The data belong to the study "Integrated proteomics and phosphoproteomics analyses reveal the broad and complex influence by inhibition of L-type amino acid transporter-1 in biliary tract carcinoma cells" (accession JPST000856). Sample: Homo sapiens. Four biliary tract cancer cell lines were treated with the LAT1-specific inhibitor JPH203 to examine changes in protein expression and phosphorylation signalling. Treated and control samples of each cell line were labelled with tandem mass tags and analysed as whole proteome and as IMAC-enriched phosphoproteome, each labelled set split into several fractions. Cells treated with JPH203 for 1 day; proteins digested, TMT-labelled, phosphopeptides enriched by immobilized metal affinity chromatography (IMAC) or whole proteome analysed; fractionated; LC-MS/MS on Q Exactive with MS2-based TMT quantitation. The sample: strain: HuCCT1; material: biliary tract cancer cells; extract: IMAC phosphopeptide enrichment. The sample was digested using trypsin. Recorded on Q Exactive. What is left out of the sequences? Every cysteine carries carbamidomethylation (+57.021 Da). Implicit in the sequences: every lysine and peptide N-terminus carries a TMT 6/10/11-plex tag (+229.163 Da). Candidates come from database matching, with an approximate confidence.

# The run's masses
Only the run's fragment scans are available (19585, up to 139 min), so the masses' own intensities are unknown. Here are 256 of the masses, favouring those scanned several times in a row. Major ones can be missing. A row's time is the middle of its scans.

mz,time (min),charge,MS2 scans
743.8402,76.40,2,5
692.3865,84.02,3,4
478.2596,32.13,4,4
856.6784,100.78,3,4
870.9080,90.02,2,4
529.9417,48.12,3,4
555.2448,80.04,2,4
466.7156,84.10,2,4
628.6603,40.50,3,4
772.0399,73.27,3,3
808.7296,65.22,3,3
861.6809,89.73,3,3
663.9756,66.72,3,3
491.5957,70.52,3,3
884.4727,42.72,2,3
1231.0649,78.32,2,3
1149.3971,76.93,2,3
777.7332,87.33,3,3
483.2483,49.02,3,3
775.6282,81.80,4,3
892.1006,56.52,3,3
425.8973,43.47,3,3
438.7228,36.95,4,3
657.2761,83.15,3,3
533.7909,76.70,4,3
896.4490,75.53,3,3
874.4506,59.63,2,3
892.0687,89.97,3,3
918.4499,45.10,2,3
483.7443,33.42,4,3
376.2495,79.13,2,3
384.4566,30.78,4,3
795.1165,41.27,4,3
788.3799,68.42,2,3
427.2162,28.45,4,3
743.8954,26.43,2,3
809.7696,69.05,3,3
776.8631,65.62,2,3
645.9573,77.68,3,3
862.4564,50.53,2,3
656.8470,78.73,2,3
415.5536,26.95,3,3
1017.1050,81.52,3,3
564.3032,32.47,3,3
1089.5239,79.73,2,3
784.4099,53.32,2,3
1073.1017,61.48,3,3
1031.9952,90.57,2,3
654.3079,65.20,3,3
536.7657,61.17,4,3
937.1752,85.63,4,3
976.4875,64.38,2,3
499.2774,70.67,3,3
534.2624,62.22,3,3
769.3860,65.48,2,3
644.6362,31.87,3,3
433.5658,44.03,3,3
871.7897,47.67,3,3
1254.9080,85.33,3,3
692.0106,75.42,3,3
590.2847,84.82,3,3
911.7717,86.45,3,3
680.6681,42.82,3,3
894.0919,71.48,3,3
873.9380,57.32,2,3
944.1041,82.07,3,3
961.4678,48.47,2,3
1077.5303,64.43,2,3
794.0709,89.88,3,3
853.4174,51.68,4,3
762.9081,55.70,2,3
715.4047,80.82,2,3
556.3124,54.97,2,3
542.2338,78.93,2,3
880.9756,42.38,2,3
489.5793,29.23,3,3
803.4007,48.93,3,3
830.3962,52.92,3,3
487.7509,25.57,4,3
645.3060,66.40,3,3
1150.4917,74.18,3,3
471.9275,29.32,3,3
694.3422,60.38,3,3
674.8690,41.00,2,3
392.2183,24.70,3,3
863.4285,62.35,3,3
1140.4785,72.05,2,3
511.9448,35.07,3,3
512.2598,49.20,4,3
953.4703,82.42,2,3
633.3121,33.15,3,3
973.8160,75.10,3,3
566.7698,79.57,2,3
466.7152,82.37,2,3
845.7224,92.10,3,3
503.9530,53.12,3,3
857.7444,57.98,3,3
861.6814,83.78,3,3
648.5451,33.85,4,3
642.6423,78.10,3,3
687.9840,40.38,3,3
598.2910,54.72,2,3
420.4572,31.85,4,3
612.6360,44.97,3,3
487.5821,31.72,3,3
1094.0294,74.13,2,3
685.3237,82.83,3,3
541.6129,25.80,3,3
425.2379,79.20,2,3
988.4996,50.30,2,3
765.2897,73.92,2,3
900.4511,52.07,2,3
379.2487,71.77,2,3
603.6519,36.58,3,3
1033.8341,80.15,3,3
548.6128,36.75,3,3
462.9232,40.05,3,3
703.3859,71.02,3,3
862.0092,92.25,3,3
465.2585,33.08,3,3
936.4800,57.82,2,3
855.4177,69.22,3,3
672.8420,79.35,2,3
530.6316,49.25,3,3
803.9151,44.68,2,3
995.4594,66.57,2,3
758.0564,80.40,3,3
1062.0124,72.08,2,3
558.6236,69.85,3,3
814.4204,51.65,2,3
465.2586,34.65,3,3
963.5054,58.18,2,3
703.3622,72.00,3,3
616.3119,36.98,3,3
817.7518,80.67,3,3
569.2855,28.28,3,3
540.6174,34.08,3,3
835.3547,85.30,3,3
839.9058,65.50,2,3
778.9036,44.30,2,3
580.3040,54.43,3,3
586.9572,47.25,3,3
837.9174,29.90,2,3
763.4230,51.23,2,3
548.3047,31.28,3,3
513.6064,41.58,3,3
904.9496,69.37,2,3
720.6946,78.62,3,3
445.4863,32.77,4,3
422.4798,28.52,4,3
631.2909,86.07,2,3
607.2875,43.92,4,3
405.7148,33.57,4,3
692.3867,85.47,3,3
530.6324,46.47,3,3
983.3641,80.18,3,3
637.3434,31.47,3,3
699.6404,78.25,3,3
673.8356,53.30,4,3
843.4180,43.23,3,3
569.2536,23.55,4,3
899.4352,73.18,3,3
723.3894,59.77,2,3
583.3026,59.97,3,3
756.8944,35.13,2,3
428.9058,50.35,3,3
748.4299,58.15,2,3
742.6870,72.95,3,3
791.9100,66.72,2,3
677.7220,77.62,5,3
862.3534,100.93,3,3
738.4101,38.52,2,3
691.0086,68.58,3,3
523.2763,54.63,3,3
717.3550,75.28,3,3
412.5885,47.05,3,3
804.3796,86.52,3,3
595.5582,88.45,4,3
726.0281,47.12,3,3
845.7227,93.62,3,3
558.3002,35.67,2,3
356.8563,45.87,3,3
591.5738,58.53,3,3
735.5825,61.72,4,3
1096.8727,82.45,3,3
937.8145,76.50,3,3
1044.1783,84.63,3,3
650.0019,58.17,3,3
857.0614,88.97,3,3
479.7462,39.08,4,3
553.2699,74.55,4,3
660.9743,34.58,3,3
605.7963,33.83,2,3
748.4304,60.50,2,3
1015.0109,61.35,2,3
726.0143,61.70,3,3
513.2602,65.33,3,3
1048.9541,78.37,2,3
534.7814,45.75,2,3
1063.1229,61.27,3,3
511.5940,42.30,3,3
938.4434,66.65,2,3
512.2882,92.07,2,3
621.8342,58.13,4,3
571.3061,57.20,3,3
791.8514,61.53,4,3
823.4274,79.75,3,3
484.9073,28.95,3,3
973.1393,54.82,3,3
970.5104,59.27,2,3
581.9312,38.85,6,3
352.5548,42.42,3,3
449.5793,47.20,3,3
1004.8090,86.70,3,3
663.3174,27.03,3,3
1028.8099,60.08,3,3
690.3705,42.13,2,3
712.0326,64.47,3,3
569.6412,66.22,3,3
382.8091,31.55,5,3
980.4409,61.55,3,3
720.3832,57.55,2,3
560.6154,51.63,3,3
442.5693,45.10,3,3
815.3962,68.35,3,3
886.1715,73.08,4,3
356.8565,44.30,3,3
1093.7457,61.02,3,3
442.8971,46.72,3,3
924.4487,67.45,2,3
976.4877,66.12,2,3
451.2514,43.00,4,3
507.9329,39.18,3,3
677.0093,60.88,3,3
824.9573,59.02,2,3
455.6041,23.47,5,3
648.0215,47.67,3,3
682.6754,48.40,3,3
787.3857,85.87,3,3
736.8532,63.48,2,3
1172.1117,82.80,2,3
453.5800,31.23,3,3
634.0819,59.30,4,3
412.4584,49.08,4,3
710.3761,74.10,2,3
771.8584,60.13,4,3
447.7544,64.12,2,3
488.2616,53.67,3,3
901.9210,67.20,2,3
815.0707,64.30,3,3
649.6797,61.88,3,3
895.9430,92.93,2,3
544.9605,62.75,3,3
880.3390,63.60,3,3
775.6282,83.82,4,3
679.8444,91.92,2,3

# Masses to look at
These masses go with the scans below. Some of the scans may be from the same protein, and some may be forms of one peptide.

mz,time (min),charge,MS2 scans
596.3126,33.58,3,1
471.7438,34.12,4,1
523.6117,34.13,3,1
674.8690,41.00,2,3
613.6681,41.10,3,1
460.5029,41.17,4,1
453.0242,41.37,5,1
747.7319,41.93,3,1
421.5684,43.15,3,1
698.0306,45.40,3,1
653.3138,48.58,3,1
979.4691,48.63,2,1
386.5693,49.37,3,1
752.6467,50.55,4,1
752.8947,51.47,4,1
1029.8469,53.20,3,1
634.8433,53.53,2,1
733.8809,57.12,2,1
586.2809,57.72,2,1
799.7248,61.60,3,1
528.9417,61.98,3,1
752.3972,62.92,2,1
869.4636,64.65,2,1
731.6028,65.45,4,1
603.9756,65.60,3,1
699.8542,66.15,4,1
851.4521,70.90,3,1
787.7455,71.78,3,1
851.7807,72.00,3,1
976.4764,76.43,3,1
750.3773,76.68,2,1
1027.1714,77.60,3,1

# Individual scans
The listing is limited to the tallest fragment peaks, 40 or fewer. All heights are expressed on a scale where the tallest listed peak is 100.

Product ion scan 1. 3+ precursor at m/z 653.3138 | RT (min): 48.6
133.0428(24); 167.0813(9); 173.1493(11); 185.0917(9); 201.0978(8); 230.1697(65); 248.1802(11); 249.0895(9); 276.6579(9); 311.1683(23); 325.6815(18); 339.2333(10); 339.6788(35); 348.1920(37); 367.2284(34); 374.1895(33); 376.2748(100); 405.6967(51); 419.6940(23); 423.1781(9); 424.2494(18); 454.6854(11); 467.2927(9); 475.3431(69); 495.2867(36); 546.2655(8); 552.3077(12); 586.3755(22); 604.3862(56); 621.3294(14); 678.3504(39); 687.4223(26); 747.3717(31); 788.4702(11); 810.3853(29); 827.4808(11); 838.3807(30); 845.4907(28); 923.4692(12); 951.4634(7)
Fragment assignments: 133.0428: imm C(cam), 230.1697: tag ion, 249.0895: int. TM[Oxidation], 276.6579: b4^2, 311.1683: b5-H3PO4^2, 339.2333: a1, 339.6788: b6-H3PO4^2, 367.2284: b1, 376.2748: y1, 419.6940: b7-H3PO4^2, 424.2494: b2, 467.2927: a3, 475.3431: y2, 495.2867: b3, 552.3077: b4, 586.3755: y3-H2O, 604.3862: y3, 621.3294: b5-H3PO4, 678.3504: b6-H3PO4, 687.4223: y4-CH4SO, 747.3717: y13-H3PO4^2, 788.4702: y5-CH4SO, 838.3807: b7-H3PO4, 845.4907: y6-CH4SO, 951.4634: b8-H3PO4
Proposed peptide: HGAGS[Phospho]GCLGTM[Oxidation]EVK [0.99]
Protein: Partitioning defective 6 homolog beta (PARD6B, Q9BYG5)

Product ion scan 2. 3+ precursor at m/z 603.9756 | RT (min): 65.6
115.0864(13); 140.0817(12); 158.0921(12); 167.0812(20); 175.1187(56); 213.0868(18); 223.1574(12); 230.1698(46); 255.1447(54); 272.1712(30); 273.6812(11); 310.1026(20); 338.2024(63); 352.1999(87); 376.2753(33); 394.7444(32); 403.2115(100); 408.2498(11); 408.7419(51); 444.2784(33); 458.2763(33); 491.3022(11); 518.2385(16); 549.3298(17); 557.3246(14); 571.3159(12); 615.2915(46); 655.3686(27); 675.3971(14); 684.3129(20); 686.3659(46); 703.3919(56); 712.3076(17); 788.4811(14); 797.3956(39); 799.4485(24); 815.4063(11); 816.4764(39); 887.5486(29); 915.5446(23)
Fragment assignments: 158.0921: y1-NH3, 175.1187: y1, 213.0868: int. PD, 230.1698: tag ion, 255.1447: y2-NH3, 272.1712: y2, 352.1999: b4^2, 403.2115: y3, 408.7419: b5^2, 458.2763: b6^2, 518.2385: y4, 549.3298: b8-H3PO4^2, 557.3246: b3-NH3, 571.3159: precursor-H3PO4^3, 615.2915: y5, 655.3686: b10-H3PO4^2, 675.3971: a4, 684.3129: y6-H3PO4, 686.3659: b4-NH3, 703.3919: b4, 788.4811: a5, 797.3956: y7-H3PO4, 799.4485: b5-NH3, 816.4764: b5, 887.5486: a6, 915.5446: b6
Proposed peptide: RSTELVLS[Phospho]PDMPR [0.99]
Protein: RB1-inducible coiled-coil protein 1 (RB1CC1, Q8TDY2)

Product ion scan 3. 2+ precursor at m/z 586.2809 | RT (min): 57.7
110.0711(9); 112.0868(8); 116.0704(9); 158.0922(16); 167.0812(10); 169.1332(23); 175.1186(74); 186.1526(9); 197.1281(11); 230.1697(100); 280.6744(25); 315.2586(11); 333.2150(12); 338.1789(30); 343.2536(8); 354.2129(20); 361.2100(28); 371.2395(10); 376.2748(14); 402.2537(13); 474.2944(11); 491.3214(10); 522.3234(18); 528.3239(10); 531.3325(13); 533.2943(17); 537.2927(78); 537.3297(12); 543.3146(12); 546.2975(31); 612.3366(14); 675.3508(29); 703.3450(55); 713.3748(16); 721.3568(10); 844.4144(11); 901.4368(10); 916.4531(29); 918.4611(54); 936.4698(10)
Fragment assignments: 112.0868: imm R-NH3, 158.0922: y1-NH3, 175.1186: y1, 230.1697: tag ion, 333.2150: a1, 354.2129: y3-NH3, 361.2100: b1, 371.2395: y3, 474.2944: b2, 537.2927: precursor-H3PO4^2, 543.3146: b3-H3PO4, 703.3450: b4-H3PO4, 713.3748: y6-H3PO4
Proposed peptide: MLS[Phospho]CPVR [0.99]
Protein: AP-4 complex accessory subunit RUSC2 (RUSC2, Q8N2Y8)

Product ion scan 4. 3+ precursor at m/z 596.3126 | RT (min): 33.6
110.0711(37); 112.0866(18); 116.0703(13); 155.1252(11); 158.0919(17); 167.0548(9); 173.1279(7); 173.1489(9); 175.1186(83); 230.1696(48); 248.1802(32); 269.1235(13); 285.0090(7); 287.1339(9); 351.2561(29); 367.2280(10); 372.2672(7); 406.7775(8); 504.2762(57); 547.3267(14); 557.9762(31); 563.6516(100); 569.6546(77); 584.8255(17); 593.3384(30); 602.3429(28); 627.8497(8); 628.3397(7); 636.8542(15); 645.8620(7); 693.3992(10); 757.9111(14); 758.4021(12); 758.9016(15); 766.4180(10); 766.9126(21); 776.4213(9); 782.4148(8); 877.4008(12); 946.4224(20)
Fragment assignments: 112.0866: imm R-NH3, 158.0919: y1-NH3, 175.1186: y1, 230.1696: tag ion, 287.1339: y2-NH3, 372.2672: b2^2, 406.7775: b3-H3PO4^2, 504.2762: y4, 563.6516: precursor-H3PO4^3, 593.3384: b7-H3PO4^2, 636.8542: b8-H3PO4^2, 693.3992: b9-H3PO4^2, 757.9111: b10-H3PO4^2, 877.4008: y8, 946.4224: y9-H3PO4
Proposed peptide: KRS[Phospho]GNSDSIER [0.98]
Protein: Aprataxin (APTX, Q7Z2E3)

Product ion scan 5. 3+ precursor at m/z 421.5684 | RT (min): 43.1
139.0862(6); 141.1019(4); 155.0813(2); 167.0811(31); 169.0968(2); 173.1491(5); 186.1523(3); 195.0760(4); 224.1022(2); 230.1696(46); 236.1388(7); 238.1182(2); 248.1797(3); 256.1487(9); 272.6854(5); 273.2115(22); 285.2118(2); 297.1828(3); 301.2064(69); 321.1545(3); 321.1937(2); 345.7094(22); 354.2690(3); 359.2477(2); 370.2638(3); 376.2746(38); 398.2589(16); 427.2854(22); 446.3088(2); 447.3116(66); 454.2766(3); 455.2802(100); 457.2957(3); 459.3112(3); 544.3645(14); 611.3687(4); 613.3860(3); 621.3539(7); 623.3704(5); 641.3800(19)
Fragment assignments: 141.1019: int. PA-CO, 155.0813: int. PG, 169.0968: int. PA, 230.1696: tag ion, 272.6854: y3^2, 273.2115: a1, 301.2064: b1, 359.2477: y1-NH3, 370.2638: a2, 376.2746: y1, 398.2589: b2, 427.2854: a3, 447.3116: y2, 455.2802: b3, 544.3645: y3, 613.3860: y4-H3PO4, 621.3539: b5-H3PO4
Proposed peptide: APGPS[Phospho]PAK [0.99]
Protein: Ubiquitin carboxyl-terminal hydrolase 42 (USP42, Q9H9J4)

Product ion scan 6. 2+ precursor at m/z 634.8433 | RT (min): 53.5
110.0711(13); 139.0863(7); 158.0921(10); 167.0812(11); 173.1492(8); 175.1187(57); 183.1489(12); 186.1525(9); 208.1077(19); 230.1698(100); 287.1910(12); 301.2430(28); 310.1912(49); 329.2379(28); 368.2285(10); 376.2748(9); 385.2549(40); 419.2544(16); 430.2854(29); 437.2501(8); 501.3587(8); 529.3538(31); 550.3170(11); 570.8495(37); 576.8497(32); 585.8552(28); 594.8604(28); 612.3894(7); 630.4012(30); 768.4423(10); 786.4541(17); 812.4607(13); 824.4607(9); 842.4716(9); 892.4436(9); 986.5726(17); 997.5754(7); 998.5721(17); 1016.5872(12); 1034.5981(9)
Fragment assignments: 158.0921: y1-NH3, 175.1187: y1, 230.1698: tag ion, 301.2430: a1, 329.2379: b1, 368.2285: y3-NH3, 385.2549: y3, 430.2854: b2, 501.3587: a3, 529.3538: b3, 585.8552: precursor-H3PO4^2, 612.3894: b4-H2O, 630.4012: b4, 786.4541: b6-H3PO4, 842.4716: y8-H3PO4
Proposed peptide: VTVTSS[Phospho]PIR [0.90]; VTVTS[Phospho]SPIR [0.05]
Localization is not certain.
Protein: Golgin-45 (BLZF1, Q9H2G9)

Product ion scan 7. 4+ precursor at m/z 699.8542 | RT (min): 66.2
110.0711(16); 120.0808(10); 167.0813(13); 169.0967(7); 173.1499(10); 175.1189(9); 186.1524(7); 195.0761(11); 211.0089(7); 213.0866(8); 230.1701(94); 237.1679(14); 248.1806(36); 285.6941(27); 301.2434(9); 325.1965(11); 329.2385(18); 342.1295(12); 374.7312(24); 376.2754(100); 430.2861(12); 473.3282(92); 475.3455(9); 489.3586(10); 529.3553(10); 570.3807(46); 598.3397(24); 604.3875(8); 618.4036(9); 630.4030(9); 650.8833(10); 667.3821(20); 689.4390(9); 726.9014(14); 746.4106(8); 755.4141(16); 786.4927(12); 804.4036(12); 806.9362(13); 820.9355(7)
Against scan 6, this peptide measures about 1527.72 Da heavier. Recurring here: scan 6's b1, b2, b3 and b4.
Fragment assignments: 230.1701: tag ion, 237.1679: y2^2, 285.6941: y3^2, 301.2434: a1, 329.2385: b1, 376.2754: y1, 430.2861: b2, 473.3282: y2, 529.3553: b3, 570.3807: y3, 630.4030: b4, 726.9014: b13-H3PO4^2, 755.4141: b14-H3PO4^2, 804.4036: b14^2, 820.9355: b15-H3PO4^2
Proposed peptide: VTVTSS[Phospho]PIRGAGDGMETEEPPK [0.70]; VTVTS[Phospho]SPIRGAGDGMETEEPPK [0.20]
Localization is not certain.
Protein: Golgin-45 (BLZF1, Q9H2G9)

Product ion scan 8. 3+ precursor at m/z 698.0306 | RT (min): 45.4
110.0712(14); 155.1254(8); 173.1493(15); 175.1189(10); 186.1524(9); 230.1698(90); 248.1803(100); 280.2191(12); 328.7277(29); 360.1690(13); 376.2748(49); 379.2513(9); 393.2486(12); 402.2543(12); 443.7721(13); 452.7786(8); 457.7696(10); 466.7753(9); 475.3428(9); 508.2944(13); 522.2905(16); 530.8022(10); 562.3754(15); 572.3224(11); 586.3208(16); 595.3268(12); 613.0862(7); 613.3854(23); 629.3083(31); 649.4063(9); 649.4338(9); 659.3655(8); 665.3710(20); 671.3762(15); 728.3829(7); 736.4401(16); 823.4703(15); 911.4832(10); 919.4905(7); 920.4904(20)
Fragment assignments: 230.1698: tag ion, 328.7277: b2-H3PO4^2, 376.2748: y1, 393.2486: b3-H3PO4^2, 457.7696: b4-H3PO4^2, 475.3428: y2, 522.2905: b5-H3PO4^2, 562.3754: y3, 586.3208: b6-H3PO4^2, 649.4063: y4, 665.3710: precursor-H3PO4^3, 736.4401: y5, 823.4703: y6
Proposed peptide: KS[Phospho]EEEQSSSSVK [0.99]
Protein: Heterogeneous nuclear ribonucleoproteins C1/C2 (HNRNPC, P07910)

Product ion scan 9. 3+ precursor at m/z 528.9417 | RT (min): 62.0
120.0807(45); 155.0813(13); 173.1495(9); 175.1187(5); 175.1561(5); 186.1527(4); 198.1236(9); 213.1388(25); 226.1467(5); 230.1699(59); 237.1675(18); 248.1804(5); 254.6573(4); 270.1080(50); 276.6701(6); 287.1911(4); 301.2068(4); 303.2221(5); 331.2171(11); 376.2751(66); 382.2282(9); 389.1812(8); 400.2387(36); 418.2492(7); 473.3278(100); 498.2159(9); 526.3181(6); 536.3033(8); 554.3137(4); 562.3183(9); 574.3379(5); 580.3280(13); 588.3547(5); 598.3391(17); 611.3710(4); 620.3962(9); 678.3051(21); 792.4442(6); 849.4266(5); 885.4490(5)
Fragment assignments: 120.0807: imm F, 155.0813: int. PG, 230.1699: tag ion, 237.1675: y2^2, 270.1080: int. PGD, 303.2221: a1, 331.2171: b1, 376.2751: y1, 400.2387: b2-H3PO4, 473.3278: y2, 498.2159: b2, 598.3391: b4-H3PO4, 620.3962: y3, 678.3051: b4-H2O, 792.4442: y5
Proposed peptide: TS[Phospho]PTPGDFPK [0.90]; TSPT[Phospho]PGDFPK [0.10]
Localization is not certain.
Protein: TBC1 domain family member 2B (TBC1D2B, Q9UPU7)

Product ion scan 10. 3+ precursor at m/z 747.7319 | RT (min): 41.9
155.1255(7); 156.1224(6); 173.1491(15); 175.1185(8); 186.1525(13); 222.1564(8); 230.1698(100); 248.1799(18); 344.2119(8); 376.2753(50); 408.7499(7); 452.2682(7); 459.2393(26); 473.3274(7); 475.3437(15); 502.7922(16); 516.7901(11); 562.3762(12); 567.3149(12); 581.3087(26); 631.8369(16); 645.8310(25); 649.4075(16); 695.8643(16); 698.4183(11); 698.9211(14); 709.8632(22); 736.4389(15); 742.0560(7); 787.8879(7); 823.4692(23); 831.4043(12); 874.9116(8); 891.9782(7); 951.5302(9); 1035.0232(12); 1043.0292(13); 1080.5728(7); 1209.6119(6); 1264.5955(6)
Relative to scan 8, this peptide measures about 149.10 Da heavier. Recurring here: scan 8's y1, y2, y3, y4, y5 and y6.
Fragment assignments: 230.1698: tag ion, 344.2119: b1, 376.2753: y1, 408.7499: b3^2, 452.2682: b4^2, 459.2393: b2, 475.3437: y2, 516.7901: b5^2, 562.3762: y3, 581.3087: b6^2, 645.8310: b7^2, 649.4075: y4, 709.8632: b8^2, 736.4389: y5, 742.0560: precursor-NH3^3, 787.8879: b10-H2O^2, 823.4692: y6, 831.4043: b11-H2O^2, 874.9116: b12-H2O^2, 891.9782: y12^2, 951.5302: y7, 1080.5728: y8, 1209.6119: y9
Proposed peptide: NDKSEEEQSSSSVK [0.99]
Protein: Heterogeneous nuclear ribonucleoproteins C1/C2 (HNRNPC, P07910)

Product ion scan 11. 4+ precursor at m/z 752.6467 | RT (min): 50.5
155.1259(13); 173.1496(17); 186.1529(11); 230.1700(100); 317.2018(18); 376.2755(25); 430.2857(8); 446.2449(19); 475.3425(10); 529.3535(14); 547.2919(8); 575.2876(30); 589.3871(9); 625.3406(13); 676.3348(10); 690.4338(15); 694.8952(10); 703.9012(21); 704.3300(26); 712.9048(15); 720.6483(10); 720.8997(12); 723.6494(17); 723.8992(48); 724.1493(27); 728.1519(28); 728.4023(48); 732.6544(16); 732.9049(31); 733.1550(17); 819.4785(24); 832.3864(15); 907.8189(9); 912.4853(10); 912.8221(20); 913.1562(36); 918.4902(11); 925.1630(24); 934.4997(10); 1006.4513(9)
Fragment assignments: 230.1700: tag ion, 317.2018: b1, 376.2755: y1, 446.2449: b2, 475.3425: y2, 547.2919: a3, 575.2876: b3, 589.3871: y3, 676.3348: a4, 690.4338: y4, 704.3300: b4, 728.1519: precursor-H3PO4^4, 728.4023: precursor-H3PO4^4 13C, 819.4785: y5, 832.3864: b5, 934.4997: y6, 1006.4513: b7
Proposed peptide: SEEEQSSSS[Phospho]VKKDETNVK [0.50]; SEEEQSSS[Phospho]SVKKDETNVK [0.40]
Localization is not certain.
Protein: Heterogeneous nuclear ribonucleoproteins C1/C2 (HNRNPC, P07910)

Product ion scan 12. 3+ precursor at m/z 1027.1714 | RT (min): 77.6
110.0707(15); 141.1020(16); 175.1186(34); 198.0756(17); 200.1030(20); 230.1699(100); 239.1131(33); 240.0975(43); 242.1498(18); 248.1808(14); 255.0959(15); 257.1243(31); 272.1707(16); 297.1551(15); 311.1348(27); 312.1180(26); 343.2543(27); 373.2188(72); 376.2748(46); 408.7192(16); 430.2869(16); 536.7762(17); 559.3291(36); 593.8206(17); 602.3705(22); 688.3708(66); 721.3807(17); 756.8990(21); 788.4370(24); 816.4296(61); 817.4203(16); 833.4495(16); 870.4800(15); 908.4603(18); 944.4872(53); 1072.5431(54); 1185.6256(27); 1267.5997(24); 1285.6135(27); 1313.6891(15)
Fragment assignments: 175.1186: y1, 200.1030: int. QA, 230.1699: tag ion, 242.1498: int. QL, 257.1243: int. QQ, 297.1551: int. PAQ, 343.2543: b1, 373.2188: y3, 430.2869: b2, 559.3291: b3, 688.3708: b4, 788.4370: a5, 816.4296: b5, 944.4872: b6, 1072.5431: b7, 1185.6256: b8, 1285.6135: y13-H3PO4, 1313.6891: b9
Proposed peptide: ISEEQQQLQQALAPAQASSNSST[Phospho]PTR [0.45]; ISEEQQQLQQALAPAQAS[Phospho]SNSSTPTR [0.10]; ISEEQQQLQQALAPAQASS[Phospho]NSSTPTR [0.10]; ISEEQQQLQQALAPAQASSNSS[Phospho]TPTR [0.10]; anything else [0.25]
Localization is not certain.
Protein: Golgin subfamily A member 4 (GOLGA4, Q13439), if the peptide is right

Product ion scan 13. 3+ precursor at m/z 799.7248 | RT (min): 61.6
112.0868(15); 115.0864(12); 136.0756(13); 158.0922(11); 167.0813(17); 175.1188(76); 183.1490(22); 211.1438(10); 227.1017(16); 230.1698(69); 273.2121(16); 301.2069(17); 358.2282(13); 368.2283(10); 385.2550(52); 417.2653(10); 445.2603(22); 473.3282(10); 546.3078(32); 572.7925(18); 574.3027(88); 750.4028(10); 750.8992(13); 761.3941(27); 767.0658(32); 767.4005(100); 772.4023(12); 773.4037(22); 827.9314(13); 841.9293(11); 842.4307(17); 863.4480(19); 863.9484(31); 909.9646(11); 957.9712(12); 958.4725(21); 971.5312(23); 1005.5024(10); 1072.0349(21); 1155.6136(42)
Fragment assignments: 112.0868: imm R-NH3, 136.0756: imm Y, 158.0922: y1-NH3, 175.1188: y1, 183.1490: int. PL-CO, 211.1438: int. PL, 227.1017: int. EP, 230.1698: tag ion, 273.2121: a1, 301.2069: b1, 358.2282: b2, 368.2283: y3-NH3, 385.2550: y3, 417.2653: a3, 445.2603: b3, 546.3078: a4, 572.7925: b9^2, 574.3027: b4, 750.4028: y14-H3PO4^2, 750.8992: y14-H3PO4^2 13C, 761.3941: y7-H3PO4, 767.0658: precursor-H3PO4^3, 841.9293: b15^2, 842.4307: b15^2 13C, 863.4480: y16-H3PO4^2, 863.9484: y16-H3PO4^2 13C, 957.9712: b17-H3PO4^2, 958.4725: b17-H3PO4^2 13C, 971.5312: y9-H3PO4, 1155.6136: y11-H3PO4
Proposed peptide: AGSEPETSRPSPLGSYS[Phospho]PIR [0.98]
Protein: AP-4 complex accessory subunit RUSC2 (RUSC2, Q8N2Y8)

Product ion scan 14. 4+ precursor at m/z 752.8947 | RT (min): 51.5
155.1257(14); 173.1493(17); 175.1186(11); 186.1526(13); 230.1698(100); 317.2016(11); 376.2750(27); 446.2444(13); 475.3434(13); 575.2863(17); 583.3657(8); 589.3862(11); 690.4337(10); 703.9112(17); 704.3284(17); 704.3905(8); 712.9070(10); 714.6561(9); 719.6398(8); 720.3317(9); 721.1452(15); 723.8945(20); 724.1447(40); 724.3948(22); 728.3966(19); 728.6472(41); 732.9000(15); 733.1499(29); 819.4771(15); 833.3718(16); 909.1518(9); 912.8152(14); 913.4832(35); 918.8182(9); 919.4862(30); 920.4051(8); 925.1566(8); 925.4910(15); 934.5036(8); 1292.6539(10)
Fragment assignments: 230.1698: tag ion, 317.2016: b1, 376.2750: y1, 446.2444: b2, 475.3434: y2, 575.2863: b3, 583.3657: y9^3, 589.3862: y3, 690.4337: y4, 704.3284: b4, 728.3966: precursor-H3PO4^4, 728.6472: precursor-H3PO4^4 13C, 819.4771: y5, 833.3718: b5, 934.5036: y6
Proposed peptide: SEEEQ[Deamidated]S[Phospho]SSSVKKDETNVK [0.20]; SEEEQS[Phospho]SSSVKKDETNVK picked at isotope +1 [0.20]; SEEEQSS[Phospho]SSVKKDETNVK picked at isotope +1 [0.15]; SEEEQSSSS[Phospho]VKKDETNVK picked at isotope +1 [0.15]; anything else [0.30]
Protein: Heterogeneous nuclear ribonucleoproteins C1/C2 (HNRNPC, P07910), if the peptide is right

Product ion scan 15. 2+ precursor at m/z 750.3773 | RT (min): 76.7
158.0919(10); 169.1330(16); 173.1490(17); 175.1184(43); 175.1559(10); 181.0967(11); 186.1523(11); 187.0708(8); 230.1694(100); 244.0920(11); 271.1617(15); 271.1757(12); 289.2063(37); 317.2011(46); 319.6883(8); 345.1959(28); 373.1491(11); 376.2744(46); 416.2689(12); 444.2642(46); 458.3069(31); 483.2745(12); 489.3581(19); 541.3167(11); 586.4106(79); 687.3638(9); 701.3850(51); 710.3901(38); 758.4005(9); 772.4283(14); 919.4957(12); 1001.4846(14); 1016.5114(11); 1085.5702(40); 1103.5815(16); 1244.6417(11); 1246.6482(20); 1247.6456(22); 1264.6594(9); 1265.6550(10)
Fragment assignments: 158.0919: y1-NH3, 175.1184: y1, 230.1694: tag ion, 244.0920: int. GEG, 271.1757: y2-NH3, 289.2063: a1, 317.2011: b1, 458.3069: y4, 483.2745: b3-H3PO4, 687.3638: b5-H3PO4, 701.3850: precursor-H3PO4^2, 758.4005: b6-H3PO4, 772.4283: y8, 919.4957: y9, 1001.4846: b9-H3PO4, 1085.5702: y11-H3PO4
Proposed peptide: SPS[Phospho]FGAGEGLLR [0.90]; S[Phospho]PSFGAGEGLLR [0.05]
Localization is not certain.
Protein: Rho guanine nucleotide exchange factor 17 (ARHGEF17, Q96PE2)

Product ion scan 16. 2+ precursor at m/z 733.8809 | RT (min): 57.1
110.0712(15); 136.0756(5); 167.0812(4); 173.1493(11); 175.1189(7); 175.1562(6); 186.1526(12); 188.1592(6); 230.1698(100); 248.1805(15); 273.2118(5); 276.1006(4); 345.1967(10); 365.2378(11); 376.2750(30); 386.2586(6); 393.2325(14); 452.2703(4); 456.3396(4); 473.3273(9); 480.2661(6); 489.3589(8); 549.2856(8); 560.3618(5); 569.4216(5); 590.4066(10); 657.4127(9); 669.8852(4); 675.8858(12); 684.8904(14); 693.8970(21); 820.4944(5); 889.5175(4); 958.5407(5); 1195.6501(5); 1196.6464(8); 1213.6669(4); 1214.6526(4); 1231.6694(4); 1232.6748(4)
Fragment assignments: 136.0756: imm Y, 230.1698: tag ion, 365.2378: a1, 376.2750: y1, 393.2325: b1, 452.2703: a2, 480.2661: b2, 489.3589: y2, 549.2856: b3-H3PO4, 590.4066: y3, 684.8904: precursor-H3PO4^2, 820.4944: y5, 889.5175: y6-H3PO4
Proposed peptide: YSS[Phospho]TETLK [0.95]
Protein: Rho guanine nucleotide exchange factor 17 (ARHGEF17, Q96PE2)

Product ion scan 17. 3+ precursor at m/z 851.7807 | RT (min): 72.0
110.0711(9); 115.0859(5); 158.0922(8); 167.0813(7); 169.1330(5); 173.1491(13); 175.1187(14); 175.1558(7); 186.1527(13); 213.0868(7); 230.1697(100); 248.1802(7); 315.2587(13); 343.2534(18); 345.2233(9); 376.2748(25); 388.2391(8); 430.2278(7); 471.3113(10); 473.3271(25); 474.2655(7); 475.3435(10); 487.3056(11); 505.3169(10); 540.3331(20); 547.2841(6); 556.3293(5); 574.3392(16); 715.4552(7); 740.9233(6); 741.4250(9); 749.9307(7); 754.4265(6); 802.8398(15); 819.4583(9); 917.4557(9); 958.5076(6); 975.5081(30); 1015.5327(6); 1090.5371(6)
Fragment assignments: 158.0922: y1-NH3, 175.1187: y1, 230.1697: tag ion, 315.2587: a1, 343.2534: b1, 345.2233: y3, 471.3113: b2, 474.2655: y4, 540.3331: b3-H3PO4, 975.5081: y9
Proposed peptide: LQS[Phospho]PIKEENTTAVEEIGR picked at isotope +1 [0.90]
Protein: MAP3K12-binding inhibitory protein 1 (MBIP, Q9NS73)

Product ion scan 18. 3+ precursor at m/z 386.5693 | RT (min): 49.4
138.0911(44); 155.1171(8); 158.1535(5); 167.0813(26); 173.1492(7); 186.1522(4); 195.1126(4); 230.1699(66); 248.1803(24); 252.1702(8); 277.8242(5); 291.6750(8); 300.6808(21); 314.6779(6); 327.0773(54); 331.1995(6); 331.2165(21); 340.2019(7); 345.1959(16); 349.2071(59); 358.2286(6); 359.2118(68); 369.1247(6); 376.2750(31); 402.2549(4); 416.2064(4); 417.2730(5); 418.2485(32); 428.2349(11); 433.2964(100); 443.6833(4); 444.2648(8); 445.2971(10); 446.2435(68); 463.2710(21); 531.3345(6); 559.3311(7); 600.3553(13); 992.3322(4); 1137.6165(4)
Fragment assignments: no ion series assigned
Proposed peptide: no peptide assigned

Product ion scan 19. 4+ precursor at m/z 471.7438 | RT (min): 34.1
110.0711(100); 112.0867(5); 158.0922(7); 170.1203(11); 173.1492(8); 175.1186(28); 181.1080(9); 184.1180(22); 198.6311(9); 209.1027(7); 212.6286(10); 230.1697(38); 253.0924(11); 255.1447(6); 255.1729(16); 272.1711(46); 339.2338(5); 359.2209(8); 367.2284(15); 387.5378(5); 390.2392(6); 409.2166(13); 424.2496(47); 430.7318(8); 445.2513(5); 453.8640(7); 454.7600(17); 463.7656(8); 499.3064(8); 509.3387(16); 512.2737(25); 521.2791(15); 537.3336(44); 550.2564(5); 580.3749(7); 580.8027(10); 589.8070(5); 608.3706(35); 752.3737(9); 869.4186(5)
Fragment assignments: 110.0711: imm H, 112.0867: imm R-NH3, 158.0922: y1-NH3, 175.1186: y1, 184.1180: b1^2, 212.6286: b2^2, 230.1697: tag ion, 339.2338: a1, 367.2284: b1, 424.2496: b2, 509.3387: a3, 537.3336: b3
Proposed peptide: HGINFYDASLGTFGR [0.85]; anything else [0.15]
Protein: Nucleolar pre-ribosomal-associated protein 1 (URB1, O60287)

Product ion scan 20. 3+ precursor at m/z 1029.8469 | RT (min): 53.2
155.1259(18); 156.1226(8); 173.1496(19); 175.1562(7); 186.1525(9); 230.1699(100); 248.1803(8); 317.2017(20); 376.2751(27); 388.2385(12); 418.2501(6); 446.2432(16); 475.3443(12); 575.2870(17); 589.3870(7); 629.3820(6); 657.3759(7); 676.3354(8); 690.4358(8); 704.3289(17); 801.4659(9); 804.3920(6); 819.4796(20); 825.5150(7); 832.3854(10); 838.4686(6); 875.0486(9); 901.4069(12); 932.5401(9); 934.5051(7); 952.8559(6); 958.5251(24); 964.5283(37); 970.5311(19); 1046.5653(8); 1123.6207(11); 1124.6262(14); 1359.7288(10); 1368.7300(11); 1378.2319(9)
Fragment assignments: 230.1699: tag ion, 317.2017: b1, 376.2751: y1, 418.2501: a2, 446.2432: b2, 475.3443: y2, 575.2870: b3, 589.3870: y3, 676.3354: a4, 690.4358: y4, 704.3289: b4, 801.4659: y5-H2O, 804.3920: a5, 819.4796: y5, 832.3854: b5, 901.4069: b6-H3PO4, 934.5051: y6
Proposed peptide: SEEEQS[Phospho]SS[Phospho]SVKKDETNVK [0.25]; SEEEQS[Phospho]SSS[Phospho]VKKDETNVK [0.25]; SEEEQS[Phospho]S[Phospho]SSVKKDETNVK [0.20]; SEEEQSS[Phospho]S[Phospho]SVKKDETNVK [0.10]; anything else [0.20]
Localization is not certain.
Protein: Heterogeneous nuclear ribonucleoproteins C1/C2 (HNRNPC, P07910), if the peptide is right

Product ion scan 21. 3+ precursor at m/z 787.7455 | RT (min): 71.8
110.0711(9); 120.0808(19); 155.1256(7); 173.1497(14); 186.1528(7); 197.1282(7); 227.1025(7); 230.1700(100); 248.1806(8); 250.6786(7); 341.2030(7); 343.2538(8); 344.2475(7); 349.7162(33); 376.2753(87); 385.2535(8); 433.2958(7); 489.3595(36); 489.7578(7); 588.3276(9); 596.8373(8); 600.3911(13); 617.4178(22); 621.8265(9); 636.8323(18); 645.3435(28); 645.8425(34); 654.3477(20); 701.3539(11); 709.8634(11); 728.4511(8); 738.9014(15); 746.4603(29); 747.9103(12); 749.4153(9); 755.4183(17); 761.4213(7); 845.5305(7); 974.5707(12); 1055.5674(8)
Fragment assignments: 120.0808: imm F, 230.1700: tag ion, 349.7162: b4-H3PO4^2, 376.2753: y1, 489.3595: y2, 489.7578: b6-H2O^2, 600.3911: y3-NH3, 617.4178: y3, 645.3435: b9-H3PO4^2, 645.8425: b9-H3PO4^2 13C, 709.8634: b10-H3PO4^2, 728.4511: y4-H2O, 746.4603: y4, 845.5305: y5, 974.5707: y6
Proposed peptide: RRSS[Phospho]VTFEDEVEQIK [0.65]; RRS[Phospho]SVTFEDEVEQIK [0.30]
Localization is not certain.
Protein: G-protein coupled receptor 161 (GPR161, Q8N6U8)

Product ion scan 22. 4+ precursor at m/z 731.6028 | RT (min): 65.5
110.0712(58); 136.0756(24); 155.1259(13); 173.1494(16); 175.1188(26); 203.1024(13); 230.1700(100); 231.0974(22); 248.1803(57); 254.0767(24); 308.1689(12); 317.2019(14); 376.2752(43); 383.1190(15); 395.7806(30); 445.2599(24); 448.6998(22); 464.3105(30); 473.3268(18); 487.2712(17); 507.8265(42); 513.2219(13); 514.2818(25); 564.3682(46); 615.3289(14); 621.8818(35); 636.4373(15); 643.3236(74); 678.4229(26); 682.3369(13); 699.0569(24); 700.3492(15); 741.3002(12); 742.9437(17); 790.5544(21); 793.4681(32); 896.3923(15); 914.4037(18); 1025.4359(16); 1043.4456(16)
Fragment assignments: 110.0712: imm H, 203.1024: int. TE-CO, 230.1700: tag ion, 231.0974: int. TE, 317.2019: b1, 376.2752: y1, 395.7806: y3^2, 445.2599: b2, 464.3105: y4^2, 507.8265: y5^2, 514.2818: b3-H3PO4, 564.3682: y6^2, 621.8818: y7^2, 643.3236: b4-H3PO4, 678.4229: y8^2, 741.3002: b4, 742.9437: y9^2, 790.5544: y3, 793.4681: y10^2
Proposed peptide: SQS[Phospho]ESS[Phospho]DEVTELDLSHGKK [0.60]; SQS[Phospho]ES[Phospho]SDEVTELDLSHGKK [0.35]
Localization is not certain.
Protein: C2 domain-containing protein 5 (C2CD5, Q86YS7)

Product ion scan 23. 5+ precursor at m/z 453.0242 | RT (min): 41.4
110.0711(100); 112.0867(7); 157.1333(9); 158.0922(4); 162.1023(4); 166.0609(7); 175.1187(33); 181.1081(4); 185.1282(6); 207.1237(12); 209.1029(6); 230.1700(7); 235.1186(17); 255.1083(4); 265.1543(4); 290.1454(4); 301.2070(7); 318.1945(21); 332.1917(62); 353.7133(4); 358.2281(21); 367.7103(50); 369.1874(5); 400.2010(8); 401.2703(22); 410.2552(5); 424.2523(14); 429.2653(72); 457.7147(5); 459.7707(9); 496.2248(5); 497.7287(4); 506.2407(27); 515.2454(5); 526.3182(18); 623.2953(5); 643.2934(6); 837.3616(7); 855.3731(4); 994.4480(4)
Fragment assignments: 110.0711: imm H, 112.0867: imm R-NH3, 157.1333: int. AL-CO, 158.0922: y1-NH3, 175.1187: y1, 181.1081: int. HA-CO, 185.1282: int. AL, 207.1237: int. PH-CO, 209.1029: int. HA, 230.1700: tag ion, 235.1186: int. PH, 290.1454: y2, 301.2070: b1, 332.1917: b5^2, 358.2281: b2, 367.7103: b6^2, 369.1874: int. PDR, 400.2010: y6-H3PO4^2, 401.2703: a3, 424.2523: b7^2, 429.2653: b3, 457.7147: y7-H3PO4^2, 459.7707: b8^2, 496.2248: y4-H3PO4, 506.2407: y8-H3PO4^2, 526.3182: b4, 623.2953: y10-H3PO4^2, 643.2934: y5-H3PO4
Proposed peptide: AGAPHALAPHPDRFS[Phospho]HDR [0.99]
Protein: Ubiquitin carboxyl-terminal hydrolase 42 (USP42, Q9H9J4)

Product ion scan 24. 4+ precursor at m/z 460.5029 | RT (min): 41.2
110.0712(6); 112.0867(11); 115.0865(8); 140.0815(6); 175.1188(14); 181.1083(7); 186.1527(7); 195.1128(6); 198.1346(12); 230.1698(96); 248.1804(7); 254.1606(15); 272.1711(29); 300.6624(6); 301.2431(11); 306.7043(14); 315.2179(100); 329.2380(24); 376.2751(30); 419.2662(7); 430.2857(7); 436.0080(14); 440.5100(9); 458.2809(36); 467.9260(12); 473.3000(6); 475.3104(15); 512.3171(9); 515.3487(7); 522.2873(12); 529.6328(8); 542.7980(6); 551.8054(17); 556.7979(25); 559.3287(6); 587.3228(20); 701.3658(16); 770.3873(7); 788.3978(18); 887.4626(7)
Fragment assignments: 112.0867: imm R-NH3, 230.1698: tag ion, 254.1606: int. PR, 301.2431: a1, 306.7043: y3-NH3^2, 315.2179: y3^2, 329.2380: b1, 376.2751: y1, 430.2857: a2, 436.0080: precursor-H3PO4^4, 458.2809: b2, 515.3487: y2-NH3, 522.2873: b7^2, 556.7979: b8-H3PO4^2, 559.3287: a3, 587.3228: b3, 701.3658: b4, 770.3873: b5-H2O, 788.3978: b5, 887.4626: b6
Proposed peptide: VEENSVRS[Phospho]PRK [0.99]
Protein: PHD finger protein 3 (PHF3, Q92576)

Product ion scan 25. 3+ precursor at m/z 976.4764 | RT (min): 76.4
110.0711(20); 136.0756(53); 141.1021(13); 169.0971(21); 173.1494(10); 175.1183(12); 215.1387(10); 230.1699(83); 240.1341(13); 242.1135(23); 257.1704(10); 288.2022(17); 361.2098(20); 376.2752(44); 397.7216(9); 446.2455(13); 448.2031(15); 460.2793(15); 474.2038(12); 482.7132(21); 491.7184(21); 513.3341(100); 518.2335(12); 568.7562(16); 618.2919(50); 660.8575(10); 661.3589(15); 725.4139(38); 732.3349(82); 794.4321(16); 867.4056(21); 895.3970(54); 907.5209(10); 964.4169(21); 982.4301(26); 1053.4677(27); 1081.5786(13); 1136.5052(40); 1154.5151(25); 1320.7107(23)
Fragment assignments: 110.0711: imm H, 136.0756: imm Y, 141.1021: int. PA-CO, 169.0971: int. PA, 215.1387: int. TL, 230.1699: tag ion, 240.1341: int. PAA, 257.1704: y2^2, 376.2752: y1, 397.7216: y5-H3PO4^2, 446.2455: b2, 513.3341: y2, 618.2919: b4, 660.8575: y11-H3PO4^2, 661.3589: y11-H3PO4^2 13C, 725.4139: y4, 732.3349: b5, 794.4321: y5-H3PO4, 867.4056: a6, 895.3970: b6, 907.5209: y6-H3PO4, 964.4169: b7-H2O, 982.4301: b7, 1053.4677: b8, 1081.5786: y8-H3PO4, 1136.5052: b9-H2O, 1154.5151: b9, 1320.7107: y11-H3PO4
Proposed peptide: SEGDNYSATLLEPAASSLS[Phospho]PDHK [0.99]
Protein: PALM2-AKAP2 fusion protein (PALM2AKAP2, Q9Y2D5)

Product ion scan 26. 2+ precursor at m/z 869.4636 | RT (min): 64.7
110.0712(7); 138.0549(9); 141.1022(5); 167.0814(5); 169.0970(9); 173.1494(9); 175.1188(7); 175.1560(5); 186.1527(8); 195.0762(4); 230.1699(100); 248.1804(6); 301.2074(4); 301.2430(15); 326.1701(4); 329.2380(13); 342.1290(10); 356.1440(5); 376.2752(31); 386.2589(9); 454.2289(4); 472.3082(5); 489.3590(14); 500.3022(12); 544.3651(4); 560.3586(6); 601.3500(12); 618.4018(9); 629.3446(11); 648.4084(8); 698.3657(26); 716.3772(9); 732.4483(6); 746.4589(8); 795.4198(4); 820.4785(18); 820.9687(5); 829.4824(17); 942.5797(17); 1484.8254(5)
Fragment assignments: 230.1699: tag ion, 301.2430: a1, 329.2380: b1, 376.2752: y1, 386.2589: b2, 454.2289: int. PVQE, 472.3082: a3, 489.3590: y2, 500.3022: b3, 601.3500: a4, 618.4018: y3, 629.3446: b4, 698.3657: b5-H3PO4, 746.4589: y4, 795.4198: b6-H3PO4, 820.4785: precursor-H3PO4^2, 942.5797: y6
Proposed peptide: VGNES[Phospho]PVQELK [0.99]
Protein: WD repeat-containing protein 44 (WDR44, Q5JSH3)

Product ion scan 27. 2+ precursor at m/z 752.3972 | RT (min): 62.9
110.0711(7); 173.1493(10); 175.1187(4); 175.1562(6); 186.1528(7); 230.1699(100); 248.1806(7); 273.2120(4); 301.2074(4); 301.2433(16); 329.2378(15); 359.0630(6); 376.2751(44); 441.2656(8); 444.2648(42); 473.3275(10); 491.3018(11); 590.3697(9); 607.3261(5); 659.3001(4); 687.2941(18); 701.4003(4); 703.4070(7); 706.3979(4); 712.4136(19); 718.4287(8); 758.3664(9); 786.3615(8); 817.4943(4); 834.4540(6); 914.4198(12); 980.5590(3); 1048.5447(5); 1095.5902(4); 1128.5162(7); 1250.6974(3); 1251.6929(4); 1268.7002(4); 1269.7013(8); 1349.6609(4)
Fragment assignments: 230.1699: tag ion, 301.2433: a1, 329.2378: b1, 359.0630: int. DY[Phospho], 376.2751: y1, 444.2648: b2, 491.3018: y2, 590.3697: y3, 659.3001: a3, 687.2941: b3, 701.4003: y4-NH3, 703.4070: precursor-H3PO4^2, 718.4287: y4, 758.3664: a4, 786.3615: b4, 817.4943: y5, 914.4198: b5, 1128.5162: b7
Proposed peptide: VDY[Phospho]VQVDK [0.99]
Protein: GRB2-associated-binding protein 2 (GAB2, Q9UQC2)

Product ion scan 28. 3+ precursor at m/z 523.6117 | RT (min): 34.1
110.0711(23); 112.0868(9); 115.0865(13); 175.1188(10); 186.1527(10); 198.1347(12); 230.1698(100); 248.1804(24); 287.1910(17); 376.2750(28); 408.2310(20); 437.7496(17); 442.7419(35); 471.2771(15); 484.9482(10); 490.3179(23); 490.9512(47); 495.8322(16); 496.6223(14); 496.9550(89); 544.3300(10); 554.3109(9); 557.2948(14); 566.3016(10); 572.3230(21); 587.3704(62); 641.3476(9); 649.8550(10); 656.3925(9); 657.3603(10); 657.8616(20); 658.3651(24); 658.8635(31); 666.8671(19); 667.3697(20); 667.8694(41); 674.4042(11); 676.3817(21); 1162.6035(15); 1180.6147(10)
Fragment assignments: 112.0868: imm R-NH3, 230.1698: tag ion, 287.1910: b1, 376.2750: y1, 408.2310: b6^2, 442.7419: b7-H3PO4^2, 471.2771: b3, 490.3179: y2, 490.9512: precursor-H3PO4^3, 544.3300: a4, 554.3109: b4-H2O, 572.3230: b4, 587.3704: y3, 641.3476: b5-H2O, 656.3925: y4-H3PO4
Proposed peptide: GPSTSRS[Phospho]PNK [0.90]; GPSTS[Phospho]RSPNK [0.05]
Localization is not certain.
Protein: a variant or close relative of Citron Rho-interacting kinase (CIT, O14578)

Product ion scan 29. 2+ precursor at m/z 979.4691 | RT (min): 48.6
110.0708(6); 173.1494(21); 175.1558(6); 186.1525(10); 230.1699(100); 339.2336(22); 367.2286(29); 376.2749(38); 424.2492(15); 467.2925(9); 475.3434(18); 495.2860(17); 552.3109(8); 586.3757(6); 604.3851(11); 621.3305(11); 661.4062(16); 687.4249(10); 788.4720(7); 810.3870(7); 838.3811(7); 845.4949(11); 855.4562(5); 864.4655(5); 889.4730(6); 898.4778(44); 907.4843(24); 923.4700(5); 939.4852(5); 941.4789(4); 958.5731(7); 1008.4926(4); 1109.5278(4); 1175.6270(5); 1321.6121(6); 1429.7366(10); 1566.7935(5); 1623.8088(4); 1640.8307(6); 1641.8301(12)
The same neutral mass as scan 1, in a different charge state and at about the same time. Recurring here: that scan's b1, b2, b3, b4, y1, y2 and y3.
Fragment assignments: 110.0708: imm H, 230.1699: tag ion, 339.2336: a1, 367.2286: b1, 376.2749: y1, 424.2492: b2, 467.2925: a3, 475.3434: y2, 495.2860: b3, 552.3109: b4, 586.3757: y3-H2O, 604.3851: y3, 621.3305: b5-H3PO4, 687.4249: y4-CH4SO, 788.4720: y5-CH4SO, 838.3811: b7-H3PO4, 845.4949: y6-CH4SO, 958.5731: y7-CH4SO, 1008.4926: b9-H3PO4, 1109.5278: b10-H3PO4, 1175.6270: y9-CH4SO
Proposed peptide: HGAGS[Phospho]GCLGTM[Oxidation]EVK [0.85]; HGAGSGCLGT[Phospho]M[Oxidation]EVK [0.15]
Localization is not certain.
Protein: Partitioning defective 6 homolog beta (PARD6B, Q9BYG5)

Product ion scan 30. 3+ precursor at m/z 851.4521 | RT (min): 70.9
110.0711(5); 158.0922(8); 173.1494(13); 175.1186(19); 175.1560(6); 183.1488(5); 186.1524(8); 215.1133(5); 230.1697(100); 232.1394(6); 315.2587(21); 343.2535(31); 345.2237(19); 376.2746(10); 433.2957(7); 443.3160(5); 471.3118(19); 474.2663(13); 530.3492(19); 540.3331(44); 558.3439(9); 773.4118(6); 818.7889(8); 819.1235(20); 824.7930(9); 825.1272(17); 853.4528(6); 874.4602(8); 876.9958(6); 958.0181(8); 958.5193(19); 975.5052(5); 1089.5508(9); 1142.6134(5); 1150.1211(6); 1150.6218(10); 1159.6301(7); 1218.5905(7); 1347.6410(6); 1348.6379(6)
Fragment assignments: 158.0922: y1-NH3, 175.1186: y1, 215.1133: y2-NH3, 230.1697: tag ion, 232.1394: y2, 315.2587: a1, 343.2535: b1, 345.2237: y3, 443.3160: a2, 471.3118: b2, 474.2663: y4, 540.3331: b3-H3PO4, 773.4118: y7, 818.7889: precursor-H3PO4^3, 819.1235: precursor-H3PO4^3 13C, 874.4602: y8, 876.9958: b12-H3PO4^2, 958.0181: y15^2, 958.5193: y15^2 13C, 975.5052: y9, 1089.5508: y10, 1218.5905: y11, 1347.6410: y12, 1348.6379: y12 13C
Proposed peptide: LQS[Phospho]PIKEENTTAVEEIGR [0.99]
Protein: MAP3K12-binding inhibitory protein 1 (MBIP, Q9NS73)

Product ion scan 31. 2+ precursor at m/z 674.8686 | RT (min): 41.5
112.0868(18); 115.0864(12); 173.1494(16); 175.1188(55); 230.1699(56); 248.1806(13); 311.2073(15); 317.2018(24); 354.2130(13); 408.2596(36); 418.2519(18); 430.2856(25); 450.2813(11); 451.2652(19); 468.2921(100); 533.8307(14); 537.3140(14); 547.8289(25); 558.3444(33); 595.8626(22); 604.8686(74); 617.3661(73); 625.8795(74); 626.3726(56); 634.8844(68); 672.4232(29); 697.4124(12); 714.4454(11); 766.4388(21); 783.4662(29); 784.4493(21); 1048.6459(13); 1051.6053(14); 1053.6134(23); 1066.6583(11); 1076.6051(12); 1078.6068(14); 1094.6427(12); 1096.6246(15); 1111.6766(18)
Fragment assignments: 112.0868: imm R-NH3, 175.1188: y1, 230.1699: tag ion, 317.2018: b1, 354.2130: y3-NH3, 430.2856: b2, 450.2813: y4-H2O, 451.2652: y4-NH3, 468.2921: y4, 537.3140: y5-H3PO4, 558.3444: b3, 625.8795: precursor-H3PO4^2, 697.4124: b4-NH3, 714.4454: b4, 783.4662: b5-H3PO4
Proposed peptide: SLQRS[Phospho]PPVR [0.99]
Protein: AP-4 complex accessory subunit RUSC2 (RUSC2, Q8N2Y8)

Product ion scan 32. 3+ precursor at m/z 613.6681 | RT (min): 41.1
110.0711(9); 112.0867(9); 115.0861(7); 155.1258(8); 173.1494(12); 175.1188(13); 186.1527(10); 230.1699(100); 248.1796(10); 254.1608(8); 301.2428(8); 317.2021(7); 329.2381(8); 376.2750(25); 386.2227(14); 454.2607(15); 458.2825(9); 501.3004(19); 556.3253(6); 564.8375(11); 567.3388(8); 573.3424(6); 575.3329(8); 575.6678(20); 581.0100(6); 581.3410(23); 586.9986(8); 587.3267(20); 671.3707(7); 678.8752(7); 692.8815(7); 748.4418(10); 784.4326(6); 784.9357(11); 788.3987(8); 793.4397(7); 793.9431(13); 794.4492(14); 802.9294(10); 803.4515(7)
The same neutral mass as scan 24, at another charge and at about the same time. Recurring here: scan 24's b1, b2, b3, b5 and y1.
Fragment assignments: 112.0867: imm R-NH3, 230.1699: tag ion, 301.2428: a1, 329.2381: b1, 376.2750: y1, 458.2825: b2, 581.0100: precursor-H3PO4^3, 587.3267: b3, 788.3987: b5
Proposed peptide: VEENSVRS[Phospho]PRK [0.95]
Protein: PHD finger protein 3 (PHF3, Q92576)

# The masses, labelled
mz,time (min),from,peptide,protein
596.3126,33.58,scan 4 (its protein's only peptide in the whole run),KRS[Phospho]GNSDSIER,APTX (rests on one peptide)
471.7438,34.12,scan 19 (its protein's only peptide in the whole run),HGINFYDASLGTFGR,URB1 (rests on one peptide)
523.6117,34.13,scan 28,GPSTSRS[Phospho]PNK (site uncertain),a variant or close relative of CIT
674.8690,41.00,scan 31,SLQRS[Phospho]PPVR,RUSC2
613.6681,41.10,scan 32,VEENSVRS[Phospho]PRK,PHF3
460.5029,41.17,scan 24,VEENSVRS[Phospho]PRK,PHF3
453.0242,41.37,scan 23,AGAPHALAPHPDRFS[Phospho]HDR,USP42
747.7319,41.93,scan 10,NDKSEEEQSSSSVK,HNRNPC
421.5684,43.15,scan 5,APGPS[Phospho]PAK,USP42
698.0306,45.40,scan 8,KS[Phospho]EEEQSSSSVK,HNRNPC
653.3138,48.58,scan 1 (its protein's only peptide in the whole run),HGAGS[Phospho]GCLGTM[Oxidation]EVK,PARD6B (rests on one peptide)
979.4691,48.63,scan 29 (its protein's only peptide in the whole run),HGAGS[Phospho]GCLGTM[Oxidation]EVK (site uncertain),PARD6B (rests on one peptide)
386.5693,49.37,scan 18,not assigned,-
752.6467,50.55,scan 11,SEEEQSSSS[Phospho]VKKDETNVK (site uncertain),HNRNPC
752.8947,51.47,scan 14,SEEEQ[Deamidated]S[Phospho]SSSVKKDETNVK (only a guess),"HNRNPC, if the peptide is right"
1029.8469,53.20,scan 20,SEEEQS[Phospho]SS[Phospho]SVKKDETNVK (only a guess),"HNRNPC, if the peptide is right"
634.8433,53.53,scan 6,VTVTSS[Phospho]PIR (site uncertain),BLZF1
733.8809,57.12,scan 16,YSS[Phospho]TETLK,ARHGEF17
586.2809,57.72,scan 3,MLS[Phospho]CPVR,RUSC2
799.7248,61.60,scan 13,AGSEPETSRPSPLGSYS[Phospho]PIR,RUSC2
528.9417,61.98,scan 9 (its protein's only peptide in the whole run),TS[Phospho]PTPGDFPK (site uncertain),TBC1D2B (rests on one peptide)
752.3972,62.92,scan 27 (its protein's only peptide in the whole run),VDY[Phospho]VQVDK,GAB2 (rests on one peptide)
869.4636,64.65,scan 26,VGNES[Phospho]PVQELK,WDR44
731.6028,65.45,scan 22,SQS[Phospho]ESS[Phospho]DEVTELDLSHGKK (site uncertain),C2CD5
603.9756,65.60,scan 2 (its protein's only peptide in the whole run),RSTELVLS[Phospho]PDMPR,RB1CC1 (rests on one peptide)
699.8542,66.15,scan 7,VTVTSS[Phospho]PIRGAGDGMETEEPPK (site uncertain),BLZF1
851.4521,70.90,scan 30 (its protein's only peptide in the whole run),LQS[Phospho]PIKEENTTAVEEIGR,MBIP (rests on one peptide)
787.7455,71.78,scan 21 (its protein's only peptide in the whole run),RRSS[Phospho]VTFEDEVEQIK (site uncertain),GPR161 (rests on one peptide)
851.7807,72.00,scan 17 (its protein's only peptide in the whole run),LQS[Phospho]PIKEENTTAVEEIGR picked at isotope +1,MBIP (rests on one peptide)
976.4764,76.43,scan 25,SEGDNYSATLLEPAASSLS[Phospho]PDHK,PALM2AKAP2
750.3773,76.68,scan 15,SPS[Phospho]FGAGEGLLR (site uncertain),ARHGEF17
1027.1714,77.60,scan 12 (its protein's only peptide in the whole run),ISEEQQQLQQALAPAQASSNSST[Phospho]PTR (only a guess),"GOLGA4, if the peptide is right (rests on one peptide)"

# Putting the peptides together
- Scans 3, 13 and 31: 3 peptides of AP-4 complex accessory subunit RUSC2 (RUSC2, Q8N2Y8). These scans cover residues 502-510, 517-523 and 765-784 of its 1516 residues.
- Scans 5 and 23: 2 peptides of Ubiquitin carboxyl-terminal hydrolase 42 (USP42, Q9H9J4). These scans cover residues 932-939 and 1119-1136 of its 1324 residues.
- Scans 6 and 7: 2 peptides of Golgin-45 (BLZF1, Q9H2G9). These scans cover residues 10-31 of its 400 residues.
- Scans 8, 10 and 11: 3 peptides of Heterogeneous nuclear ribonucleoproteins C1/C2 (HNRNPC, P07910). These scans cover residues 230-250 of its 306 residues. Scans 14 and 20 may belong here too.
- Scans 15 and 16: 2 peptides of Rho guanine nucleotide exchange factor 17 (ARHGEF17, Q96PE2). These scans cover residues 393-400 and 418-429 of its 2063 residues.